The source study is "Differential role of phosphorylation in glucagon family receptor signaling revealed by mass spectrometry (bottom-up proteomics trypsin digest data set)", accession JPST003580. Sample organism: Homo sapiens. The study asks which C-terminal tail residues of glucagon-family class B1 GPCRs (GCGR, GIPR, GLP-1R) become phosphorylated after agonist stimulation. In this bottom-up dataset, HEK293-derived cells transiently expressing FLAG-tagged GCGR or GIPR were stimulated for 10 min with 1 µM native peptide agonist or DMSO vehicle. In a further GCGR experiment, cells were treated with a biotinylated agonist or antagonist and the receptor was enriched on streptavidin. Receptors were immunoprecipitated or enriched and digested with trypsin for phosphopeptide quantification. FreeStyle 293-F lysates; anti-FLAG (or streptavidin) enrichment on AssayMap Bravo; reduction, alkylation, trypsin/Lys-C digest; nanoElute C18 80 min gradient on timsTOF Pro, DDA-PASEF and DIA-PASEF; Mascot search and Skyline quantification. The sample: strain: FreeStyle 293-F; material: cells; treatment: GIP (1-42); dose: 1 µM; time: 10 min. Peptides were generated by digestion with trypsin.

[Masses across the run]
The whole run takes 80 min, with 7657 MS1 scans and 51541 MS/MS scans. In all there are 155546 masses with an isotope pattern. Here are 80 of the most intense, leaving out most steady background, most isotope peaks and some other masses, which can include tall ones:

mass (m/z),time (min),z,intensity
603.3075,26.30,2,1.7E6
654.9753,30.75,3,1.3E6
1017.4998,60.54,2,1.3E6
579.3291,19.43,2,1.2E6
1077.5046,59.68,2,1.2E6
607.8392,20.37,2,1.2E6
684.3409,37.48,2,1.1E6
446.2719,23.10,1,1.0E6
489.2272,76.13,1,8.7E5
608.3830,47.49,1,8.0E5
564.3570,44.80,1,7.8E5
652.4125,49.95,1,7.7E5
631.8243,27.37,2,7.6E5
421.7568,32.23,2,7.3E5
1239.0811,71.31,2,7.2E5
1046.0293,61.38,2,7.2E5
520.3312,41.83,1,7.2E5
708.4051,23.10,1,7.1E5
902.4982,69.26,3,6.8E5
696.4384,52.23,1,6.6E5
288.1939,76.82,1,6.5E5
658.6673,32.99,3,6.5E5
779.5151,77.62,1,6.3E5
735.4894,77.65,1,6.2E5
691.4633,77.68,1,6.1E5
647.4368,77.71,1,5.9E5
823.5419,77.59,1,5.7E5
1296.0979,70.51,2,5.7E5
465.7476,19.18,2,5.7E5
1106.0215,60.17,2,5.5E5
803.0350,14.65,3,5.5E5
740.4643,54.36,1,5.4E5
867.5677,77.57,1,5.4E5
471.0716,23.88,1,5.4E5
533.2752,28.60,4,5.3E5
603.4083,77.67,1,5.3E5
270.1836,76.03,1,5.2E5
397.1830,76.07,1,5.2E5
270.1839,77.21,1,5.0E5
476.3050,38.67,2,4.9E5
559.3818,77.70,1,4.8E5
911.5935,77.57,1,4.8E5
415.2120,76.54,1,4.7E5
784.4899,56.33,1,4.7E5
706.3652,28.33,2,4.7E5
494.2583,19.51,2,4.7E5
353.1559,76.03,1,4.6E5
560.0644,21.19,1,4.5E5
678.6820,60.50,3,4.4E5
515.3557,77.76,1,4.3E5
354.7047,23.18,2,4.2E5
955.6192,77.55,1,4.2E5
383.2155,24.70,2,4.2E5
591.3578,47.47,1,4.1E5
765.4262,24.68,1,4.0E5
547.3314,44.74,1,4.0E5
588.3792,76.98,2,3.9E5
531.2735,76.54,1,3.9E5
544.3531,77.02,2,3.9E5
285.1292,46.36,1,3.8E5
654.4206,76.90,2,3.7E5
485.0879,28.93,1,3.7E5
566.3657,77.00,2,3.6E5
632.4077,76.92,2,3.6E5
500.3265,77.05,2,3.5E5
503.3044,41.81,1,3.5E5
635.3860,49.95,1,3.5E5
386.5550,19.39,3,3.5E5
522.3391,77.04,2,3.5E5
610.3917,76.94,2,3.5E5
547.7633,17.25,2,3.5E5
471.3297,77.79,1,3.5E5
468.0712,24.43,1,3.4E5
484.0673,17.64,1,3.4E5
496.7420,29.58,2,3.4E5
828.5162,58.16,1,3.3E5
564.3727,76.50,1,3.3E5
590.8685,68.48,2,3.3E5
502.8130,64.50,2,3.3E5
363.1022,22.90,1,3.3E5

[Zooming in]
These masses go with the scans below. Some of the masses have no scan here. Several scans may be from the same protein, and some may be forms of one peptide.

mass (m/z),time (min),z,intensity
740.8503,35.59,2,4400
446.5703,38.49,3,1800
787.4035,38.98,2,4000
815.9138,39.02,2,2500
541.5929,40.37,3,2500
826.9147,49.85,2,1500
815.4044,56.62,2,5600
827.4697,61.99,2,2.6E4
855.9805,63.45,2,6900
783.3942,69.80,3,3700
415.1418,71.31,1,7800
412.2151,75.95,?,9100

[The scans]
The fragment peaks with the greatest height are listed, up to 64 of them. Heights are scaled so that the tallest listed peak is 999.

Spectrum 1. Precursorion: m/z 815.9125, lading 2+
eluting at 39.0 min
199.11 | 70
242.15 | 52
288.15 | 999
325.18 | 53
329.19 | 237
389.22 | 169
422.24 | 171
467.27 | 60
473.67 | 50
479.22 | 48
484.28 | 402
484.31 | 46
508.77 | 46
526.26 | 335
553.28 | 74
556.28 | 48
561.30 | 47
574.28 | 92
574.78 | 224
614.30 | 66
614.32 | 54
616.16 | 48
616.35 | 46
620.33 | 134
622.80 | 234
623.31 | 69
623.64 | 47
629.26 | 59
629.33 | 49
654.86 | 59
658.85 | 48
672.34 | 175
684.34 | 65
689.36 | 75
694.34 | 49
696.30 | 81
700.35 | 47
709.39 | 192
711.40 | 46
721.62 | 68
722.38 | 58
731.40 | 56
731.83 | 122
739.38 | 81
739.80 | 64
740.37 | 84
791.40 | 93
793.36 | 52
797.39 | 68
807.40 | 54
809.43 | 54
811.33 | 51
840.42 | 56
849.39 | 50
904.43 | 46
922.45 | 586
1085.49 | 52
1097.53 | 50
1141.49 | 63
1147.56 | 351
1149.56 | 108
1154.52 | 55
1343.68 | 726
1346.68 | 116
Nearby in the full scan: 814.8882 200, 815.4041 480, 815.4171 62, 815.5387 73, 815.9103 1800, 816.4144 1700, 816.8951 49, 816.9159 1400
Potential peptides: {"(+57.02)-GGKPEPPAMPQPVPTA": "outside chance", "GGKPE(+57.02)PPAMPQPVPTA": "outside chance"}
The fragments leave the site open.
From: Small ribosomal subunit protein uS3 (RPS3, P23396), if the peptide is right
Ions assigned for the first candidate: 288.15 [y_3], 484.28 [y_5], 709.39 [y_7], 840.42 [y_8], 526.26 [b_5], 623.31 [b_6], 791.40 [b_8], 922.45 [b_9], 1147.56 [b_11], 574.28 [b_11^2+], 622.80 [b_12^2+], 1343.68 [b_13], 672.34 [b_13^2+], 904.43 [b_9-H2O], 614.30 [b_12-NH3^2+], 807.40 [parent-NH3^2+], 422.24 [int. PQPV]

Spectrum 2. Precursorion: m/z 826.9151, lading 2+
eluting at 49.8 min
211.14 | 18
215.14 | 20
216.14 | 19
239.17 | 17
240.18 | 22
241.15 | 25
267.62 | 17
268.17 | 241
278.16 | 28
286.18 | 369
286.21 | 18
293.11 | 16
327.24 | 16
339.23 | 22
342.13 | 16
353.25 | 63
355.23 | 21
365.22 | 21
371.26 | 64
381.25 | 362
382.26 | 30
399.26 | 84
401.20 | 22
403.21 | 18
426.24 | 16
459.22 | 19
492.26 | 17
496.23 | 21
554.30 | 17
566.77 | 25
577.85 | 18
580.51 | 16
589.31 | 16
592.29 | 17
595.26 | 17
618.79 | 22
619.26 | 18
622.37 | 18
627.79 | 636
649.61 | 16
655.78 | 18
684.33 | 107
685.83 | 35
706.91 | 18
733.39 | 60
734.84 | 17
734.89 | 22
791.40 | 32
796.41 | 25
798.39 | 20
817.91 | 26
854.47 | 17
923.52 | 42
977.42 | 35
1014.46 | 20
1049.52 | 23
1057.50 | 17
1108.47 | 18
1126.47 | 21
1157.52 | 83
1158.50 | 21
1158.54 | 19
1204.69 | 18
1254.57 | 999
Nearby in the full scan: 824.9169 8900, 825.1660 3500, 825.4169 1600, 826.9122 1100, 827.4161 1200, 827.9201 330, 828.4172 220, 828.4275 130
Potential peptides: {"ALTLPGSSENEYIMK": "secure"}
From: Exportin-2 (CSE1L, P55060)
Ions assigned: 278.16 [y_2], 554.30 [y_4], 1157.52 [y_10], 1254.57 [y_11], 627.79 [y_11^2+], 684.33 [y_12^2+], 734.84 [y_13^2+], 791.40 [y_14^2+], 286.18 [b_3], 399.26 [b_4], 618.79 [y_11-H2O^2+], 619.26 [y_11-NH3^2+], 268.17 [b_3-H2O], 381.25 [b_4-H2O], 622.37 [b_7-H2O], 371.26 [a_4], 817.91 [parent-H2O^2+], 211.14 [int. LP], 215.14 [int. LT], 293.11 [int. EY]

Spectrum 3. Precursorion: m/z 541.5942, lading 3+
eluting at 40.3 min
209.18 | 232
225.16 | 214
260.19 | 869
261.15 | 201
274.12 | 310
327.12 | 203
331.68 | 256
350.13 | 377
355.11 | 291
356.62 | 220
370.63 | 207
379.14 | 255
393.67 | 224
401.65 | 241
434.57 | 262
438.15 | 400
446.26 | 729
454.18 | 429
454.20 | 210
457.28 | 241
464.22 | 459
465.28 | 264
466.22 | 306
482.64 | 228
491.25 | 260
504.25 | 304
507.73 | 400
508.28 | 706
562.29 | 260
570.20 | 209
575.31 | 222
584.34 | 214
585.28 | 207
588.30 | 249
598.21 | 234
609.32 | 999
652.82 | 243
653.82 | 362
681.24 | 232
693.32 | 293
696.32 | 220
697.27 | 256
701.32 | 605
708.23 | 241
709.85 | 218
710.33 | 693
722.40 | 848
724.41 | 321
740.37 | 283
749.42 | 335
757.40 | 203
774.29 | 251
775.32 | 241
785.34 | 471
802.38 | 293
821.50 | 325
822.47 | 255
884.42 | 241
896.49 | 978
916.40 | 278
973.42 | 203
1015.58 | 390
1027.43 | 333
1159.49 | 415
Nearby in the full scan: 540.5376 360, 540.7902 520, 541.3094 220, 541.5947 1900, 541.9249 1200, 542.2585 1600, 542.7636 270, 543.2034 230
Potential peptides: {"(+57.02)-FNEC(+57.02)GHVLYADIK": "probable"}
From: Heterogeneous nuclear ribonucleoprotein M (HNRNPM, P52272)
Ions assigned: 260.19 [y_2], 446.26 [y_4], 609.32 [y_5], 722.40 [y_6], 1015.58 [y_9], 508.28 [y_9^2+], 588.30 [y_10^2+], 652.82 [y_11^2+], 709.85 [y_12^2+], 401.65 [b_6^2+], 507.73 [b_8^2+], 701.32 [y_12-NH3^2+], 1159.49 [b_9-H2O], 350.13 [int. YAD], 454.18 [int. C(+57.02)GHV]

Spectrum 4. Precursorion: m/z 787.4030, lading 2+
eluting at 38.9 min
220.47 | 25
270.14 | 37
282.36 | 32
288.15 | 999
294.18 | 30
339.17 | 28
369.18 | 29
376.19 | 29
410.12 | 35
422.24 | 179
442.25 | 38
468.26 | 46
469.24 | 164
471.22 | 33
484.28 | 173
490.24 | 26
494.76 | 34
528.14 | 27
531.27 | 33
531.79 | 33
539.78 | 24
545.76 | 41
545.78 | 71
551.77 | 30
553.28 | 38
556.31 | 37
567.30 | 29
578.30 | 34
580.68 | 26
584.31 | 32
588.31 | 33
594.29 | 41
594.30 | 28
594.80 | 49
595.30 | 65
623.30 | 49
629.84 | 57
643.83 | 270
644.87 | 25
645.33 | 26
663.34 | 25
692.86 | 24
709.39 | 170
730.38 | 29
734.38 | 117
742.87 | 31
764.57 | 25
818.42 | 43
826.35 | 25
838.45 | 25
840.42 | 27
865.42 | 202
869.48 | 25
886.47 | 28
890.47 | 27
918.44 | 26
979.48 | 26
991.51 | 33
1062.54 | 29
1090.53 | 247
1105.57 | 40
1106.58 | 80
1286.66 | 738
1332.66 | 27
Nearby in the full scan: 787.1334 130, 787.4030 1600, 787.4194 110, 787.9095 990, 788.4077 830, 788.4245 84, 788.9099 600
Potential peptides: {"GGKPEPPAMPQPVPTA": "secure"}
From: Small ribosomal subunit protein uS3 (RPS3, P23396)
Ions assigned: 288.15 [y_3], 484.28 [y_5], 709.39 [y_7], 840.42 [y_8], 1105.57 [y_11], 730.38 [y_14^2+], 469.24 [b_5], 663.34 [b_7], 734.38 [b_8], 865.42 [b_9], 1090.53 [b_11], 545.78 [b_11^2+], 594.30 [b_12^2+], 1286.66 [b_13], 643.83 [b_13^2+], 270.14 [y_3-H2O], 595.30 [y_6-NH3], 645.33 [b_7-H2O], 1062.54 [a_11], 294.18 [int. PVP], 422.24 [int. PQPV]

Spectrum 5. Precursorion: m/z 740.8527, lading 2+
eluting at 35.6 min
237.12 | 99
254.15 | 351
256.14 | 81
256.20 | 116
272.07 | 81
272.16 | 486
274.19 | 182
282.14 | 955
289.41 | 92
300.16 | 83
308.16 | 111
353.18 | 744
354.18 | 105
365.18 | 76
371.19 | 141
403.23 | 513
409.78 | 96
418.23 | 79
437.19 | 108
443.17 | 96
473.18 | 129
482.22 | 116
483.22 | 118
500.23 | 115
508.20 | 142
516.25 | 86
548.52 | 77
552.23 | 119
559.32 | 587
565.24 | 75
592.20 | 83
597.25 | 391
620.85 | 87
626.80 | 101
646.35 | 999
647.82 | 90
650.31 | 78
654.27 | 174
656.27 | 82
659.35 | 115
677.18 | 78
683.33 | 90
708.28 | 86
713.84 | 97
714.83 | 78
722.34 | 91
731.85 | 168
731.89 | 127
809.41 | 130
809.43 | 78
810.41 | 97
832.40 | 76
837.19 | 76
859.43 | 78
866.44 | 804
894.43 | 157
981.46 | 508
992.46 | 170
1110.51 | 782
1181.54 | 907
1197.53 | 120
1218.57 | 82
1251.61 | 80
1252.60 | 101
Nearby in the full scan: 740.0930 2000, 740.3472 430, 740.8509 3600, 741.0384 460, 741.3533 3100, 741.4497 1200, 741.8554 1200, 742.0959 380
Potential peptides: {"(+57.02)-ELAEDGYSGVEVR": "uncertain", "E(+57.02)LAEDGYSGVEVR": "outside chance"}
The fragments leave the site open.
From: Small ribosomal subunit protein uS3 (RPS3, P23396), if the peptide is right
Ions assigned for the first candidate: 274.19 [y_2], 403.23 [y_3], 559.32 [y_5], 646.35 [y_6], 809.41 [y_7], 866.44 [y_8], 981.46 [y_9], 1110.51 [y_10], 1181.54 [y_11], 647.82 [y_12^2+], 300.16 [b_2], 371.19 [b_3], 500.23 [b_4], 282.14 [b_2-H2O], 353.18 [b_3-H2O], 482.22 [b_4-H2O], 597.25 [b_5-H2O], 654.27 [b_6-H2O], 272.16 [a_2], 731.85 [parent-H2O^2+]

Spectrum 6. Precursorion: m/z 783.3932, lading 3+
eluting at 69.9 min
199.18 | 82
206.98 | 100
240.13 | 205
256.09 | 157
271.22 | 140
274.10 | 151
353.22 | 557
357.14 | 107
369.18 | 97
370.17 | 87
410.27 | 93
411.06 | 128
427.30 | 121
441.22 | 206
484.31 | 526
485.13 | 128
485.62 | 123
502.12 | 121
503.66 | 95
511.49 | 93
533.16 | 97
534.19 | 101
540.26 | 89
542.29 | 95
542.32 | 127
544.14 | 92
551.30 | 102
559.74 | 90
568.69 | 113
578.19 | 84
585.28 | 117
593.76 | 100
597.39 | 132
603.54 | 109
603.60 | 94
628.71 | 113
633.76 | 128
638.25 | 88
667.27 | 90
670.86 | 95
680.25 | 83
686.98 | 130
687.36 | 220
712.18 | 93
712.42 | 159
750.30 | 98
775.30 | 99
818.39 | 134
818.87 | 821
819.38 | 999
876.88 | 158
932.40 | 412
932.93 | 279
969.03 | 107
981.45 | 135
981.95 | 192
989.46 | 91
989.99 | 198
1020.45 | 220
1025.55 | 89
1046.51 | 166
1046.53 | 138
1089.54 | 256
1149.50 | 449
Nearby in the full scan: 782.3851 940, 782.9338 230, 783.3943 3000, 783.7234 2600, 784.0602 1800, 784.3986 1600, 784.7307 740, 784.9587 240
Potential peptides: {"(+57.02)-ISLLLDPGSFVESDMFVEHR": "probable"}
From: Propionyl-CoA carboxylase beta chain, mitochondrial (PCCB, P05166)
Ions assigned: 441.22 [y_3], 687.36 [y_5], 818.39 [y_6], 1020.45 [y_8], 1149.50 [y_9], 818.87 [y_14^2+], 932.93 [y_16^2+], 989.46 [y_17^2+], 1089.54 [y_19^2+], 484.31 [b_4], 597.39 [b_5], 712.42 [b_6], 240.13 [b_2-H2O], 353.22 [b_3-H2O], 819.38 [y_14^2+ isotope]

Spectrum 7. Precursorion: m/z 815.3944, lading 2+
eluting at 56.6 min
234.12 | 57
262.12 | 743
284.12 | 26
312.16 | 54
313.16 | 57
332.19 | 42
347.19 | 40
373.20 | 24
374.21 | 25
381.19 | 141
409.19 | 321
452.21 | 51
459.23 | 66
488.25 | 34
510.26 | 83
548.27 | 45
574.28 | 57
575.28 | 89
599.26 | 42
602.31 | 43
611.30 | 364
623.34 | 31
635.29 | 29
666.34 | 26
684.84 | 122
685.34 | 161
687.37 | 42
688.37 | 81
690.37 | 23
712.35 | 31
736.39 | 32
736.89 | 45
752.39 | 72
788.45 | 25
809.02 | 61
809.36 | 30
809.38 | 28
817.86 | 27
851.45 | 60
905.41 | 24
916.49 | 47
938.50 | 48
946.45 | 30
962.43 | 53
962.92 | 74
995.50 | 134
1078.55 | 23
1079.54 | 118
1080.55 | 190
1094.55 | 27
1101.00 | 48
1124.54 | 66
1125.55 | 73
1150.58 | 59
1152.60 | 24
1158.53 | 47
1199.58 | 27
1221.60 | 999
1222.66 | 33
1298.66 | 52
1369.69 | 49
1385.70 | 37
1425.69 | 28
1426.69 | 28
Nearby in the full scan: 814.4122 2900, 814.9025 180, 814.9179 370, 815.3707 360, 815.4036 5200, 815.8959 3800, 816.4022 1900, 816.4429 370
Potential peptides: {"(+57.02)-FGFPEGSVELYAEK": "probable"}
From: Small ribosomal subunit protein uS3 (RPS3, P23396)
Ions assigned: 347.19 [y_3], 510.26 [y_4], 623.34 [y_5], 752.39 [y_6], 851.45 [y_7], 938.50 [y_8], 995.50 [y_9], 1124.54 [y_10], 1221.60 [y_11], 611.30 [y_11^2+], 684.84 [y_12^2+], 1425.69 [y_13], 262.12 [b_2], 409.19 [b_3], 635.29 [b_5], 602.31 [y_11-H2O^2+], 234.12 [a_2], 381.19 [a_3], 284.12 [int. PEG], 685.34 [y_12^2+ isotope], 1125.55 [y_10 isotope], 1426.69 [y_13 isotope]

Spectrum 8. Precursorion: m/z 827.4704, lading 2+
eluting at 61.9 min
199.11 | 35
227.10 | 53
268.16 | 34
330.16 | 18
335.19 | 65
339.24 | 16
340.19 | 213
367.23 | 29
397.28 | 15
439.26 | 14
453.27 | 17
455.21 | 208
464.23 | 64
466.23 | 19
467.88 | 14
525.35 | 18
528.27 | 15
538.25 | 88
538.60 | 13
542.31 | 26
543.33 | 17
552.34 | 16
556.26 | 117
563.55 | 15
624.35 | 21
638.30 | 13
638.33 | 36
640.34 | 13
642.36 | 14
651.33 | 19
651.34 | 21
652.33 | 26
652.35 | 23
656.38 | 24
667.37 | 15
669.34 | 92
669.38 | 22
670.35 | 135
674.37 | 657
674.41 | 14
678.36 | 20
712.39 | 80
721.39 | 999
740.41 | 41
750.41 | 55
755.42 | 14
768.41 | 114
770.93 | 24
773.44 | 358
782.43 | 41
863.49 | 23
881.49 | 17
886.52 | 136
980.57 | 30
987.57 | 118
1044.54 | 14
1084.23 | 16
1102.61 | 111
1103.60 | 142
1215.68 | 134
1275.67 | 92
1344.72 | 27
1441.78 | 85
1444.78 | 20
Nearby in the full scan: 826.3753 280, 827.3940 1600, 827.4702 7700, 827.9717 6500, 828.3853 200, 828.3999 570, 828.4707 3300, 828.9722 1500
Potential peptides: {"LVPELDTIVPLESTK": "secure"}
From: Propionyl-CoA carboxylase beta chain, mitochondrial (PCCB, P05166)
Ions assigned: 335.19 [y_3], 464.23 [y_4], 674.37 [y_6], 773.44 [y_7], 886.52 [y_8], 987.57 [y_9], 1102.61 [y_10], 1215.68 [y_11], 1344.72 [y_12], 1441.78 [y_13], 721.39 [y_13^2+], 770.93 [y_14^2+], 439.26 [b_4], 552.34 [b_5], 667.37 [b_6], 768.41 [b_7], 881.49 [b_8], 980.57 [b_9], 755.42 [y_7-H2O], 712.39 [y_13-H2O^2+], 750.41 [b_7-H2O], 863.49 [b_8-H2O], 740.41 [a_7], 227.10 [int. PE], 340.19 [int. PEL], 455.21 [int. PELD], 556.26 [int. PELDT], 669.34 [int. PELDTI], 1103.60 [y_10 isotope]

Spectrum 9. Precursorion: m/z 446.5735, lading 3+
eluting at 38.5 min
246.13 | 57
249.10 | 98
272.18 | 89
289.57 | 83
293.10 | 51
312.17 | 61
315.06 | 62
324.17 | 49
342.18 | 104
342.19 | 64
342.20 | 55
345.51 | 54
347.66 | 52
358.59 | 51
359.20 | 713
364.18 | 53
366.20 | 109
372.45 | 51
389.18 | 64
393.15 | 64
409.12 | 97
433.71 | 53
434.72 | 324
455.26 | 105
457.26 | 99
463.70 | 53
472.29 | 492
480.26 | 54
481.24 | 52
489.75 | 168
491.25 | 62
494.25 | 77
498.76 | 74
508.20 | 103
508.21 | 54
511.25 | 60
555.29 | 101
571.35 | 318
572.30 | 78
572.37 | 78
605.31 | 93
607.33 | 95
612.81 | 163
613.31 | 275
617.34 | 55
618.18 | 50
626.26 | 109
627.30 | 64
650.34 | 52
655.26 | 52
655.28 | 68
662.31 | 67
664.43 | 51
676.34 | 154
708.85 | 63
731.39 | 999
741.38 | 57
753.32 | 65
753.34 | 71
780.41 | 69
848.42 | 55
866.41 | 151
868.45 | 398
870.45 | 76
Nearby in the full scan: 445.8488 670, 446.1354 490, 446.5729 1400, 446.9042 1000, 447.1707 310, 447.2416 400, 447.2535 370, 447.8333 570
Potential peptides: {"LDLQHC(+57.02)VLPSR": "secure"}
From: Fanconi anemia group D2 protein (FANCD2, Q9BXW9)
Ions assigned: 359.20 [y_3], 472.29 [y_4], 571.35 [y_5], 731.39 [y_6], 366.20 [y_6^2+], 868.45 [y_7], 434.72 [y_7^2+], 498.76 [y_8^2+], 555.29 [y_9^2+], 612.81 [y_10^2+], 342.20 [b_3], 607.33 [b_5], 866.41 [b_7], 433.71 [b_7^2+], 342.18 [y_3-NH3], 455.26 [y_4-NH3], 489.75 [y_8-H2O^2+], 848.42 [b_7-H2O], 481.24 [b_8-H2O^2+]

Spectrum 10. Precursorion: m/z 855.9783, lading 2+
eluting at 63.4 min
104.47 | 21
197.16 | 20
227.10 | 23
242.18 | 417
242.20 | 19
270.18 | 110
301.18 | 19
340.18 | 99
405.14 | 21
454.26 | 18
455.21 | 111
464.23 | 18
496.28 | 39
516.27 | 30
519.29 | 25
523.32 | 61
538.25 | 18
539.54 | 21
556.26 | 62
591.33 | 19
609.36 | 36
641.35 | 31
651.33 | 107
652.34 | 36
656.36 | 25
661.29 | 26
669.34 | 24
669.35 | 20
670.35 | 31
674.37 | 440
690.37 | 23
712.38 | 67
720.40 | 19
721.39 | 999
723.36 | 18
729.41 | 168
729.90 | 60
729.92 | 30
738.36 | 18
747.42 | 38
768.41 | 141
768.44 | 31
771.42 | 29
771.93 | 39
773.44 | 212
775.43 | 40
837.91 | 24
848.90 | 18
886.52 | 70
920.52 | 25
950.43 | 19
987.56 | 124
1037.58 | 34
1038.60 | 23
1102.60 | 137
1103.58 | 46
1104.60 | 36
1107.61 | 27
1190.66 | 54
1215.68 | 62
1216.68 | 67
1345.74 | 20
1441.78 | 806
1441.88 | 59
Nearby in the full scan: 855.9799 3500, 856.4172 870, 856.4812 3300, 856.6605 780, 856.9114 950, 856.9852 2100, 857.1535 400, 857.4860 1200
Compared with scan 8, the neutral mass is about 57.02 Da heavier. Shared peaks include that scan's y_6, y_7, y_8, y_9, y_10, y_11, y_13 and y_13^2+. Shifted by that mass: scan 8's b_4 to 496.28, b_5 to 609.36, b_9 to 1037.58.
Potential peptides: {"(+57.02)-LVPELDTIVPLESTK": "favoured"}
From: Propionyl-CoA carboxylase beta chain, mitochondrial (PCCB, P05166), if the peptide is right
Ions assigned: 674.37 [y_6], 773.44 [y_7], 886.52 [y_8], 987.56 [y_9], 1102.60 [y_10], 1215.68 [y_11], 1441.78 [y_13], 721.39 [y_13^2+], 270.18 [b_2], 496.28 [b_4], 609.36 [b_5], 1037.58 [b_9], 656.36 [y_6-H2O], 712.38 [y_13-H2O^2+], 242.18 [a_2], 455.21 [int. PELD], 556.26 [int. PELDT], 1216.68 [y_11 isotope]

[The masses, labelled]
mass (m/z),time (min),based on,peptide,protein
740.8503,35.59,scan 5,(+57.02)-ELAEDGYSGVEVR (uncertain),"RPS3, if the peptide is right"
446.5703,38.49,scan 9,LDLQHC(+57.02)VLPSR,FANCD2
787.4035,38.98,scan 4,GGKPEPPAMPQPVPTA,RPS3
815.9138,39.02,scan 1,(+57.02)-GGKPEPPAMPQPVPTA (only a guess),"RPS3, if the peptide is right"
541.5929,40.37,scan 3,(+57.02)-FNEC(+57.02)GHVLYADIK,HNRNPM
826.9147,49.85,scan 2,ALTLPGSSENEYIMK,CSE1L
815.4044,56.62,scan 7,(+57.02)-FGFPEGSVELYAEK,RPS3
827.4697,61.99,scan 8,LVPELDTIVPLESTK,PCCB
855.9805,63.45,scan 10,(+57.02)-LVPELDTIVPLESTK (uncertain),"PCCB, if the peptide is right"
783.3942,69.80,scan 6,(+57.02)-ISLLLDPGSFVESDMFVEHR,PCCB
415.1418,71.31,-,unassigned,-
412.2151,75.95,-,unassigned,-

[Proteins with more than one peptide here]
- Scans 4 and 7: 2 peptides of Small ribosomal subunit protein uS3 (RPS3, P23396). These scans cover residues 77-90 and 228-243 of its 243 residues. Scans 1 and 5 may belong here too.
- Scans 6 and 8: 2 peptides of Propionyl-CoA carboxylase beta chain, mitochondrial (PCCB, P05166). These scans cover residues 70-89 and 298-312 of its 539 residues. Scan 10 may belong here too.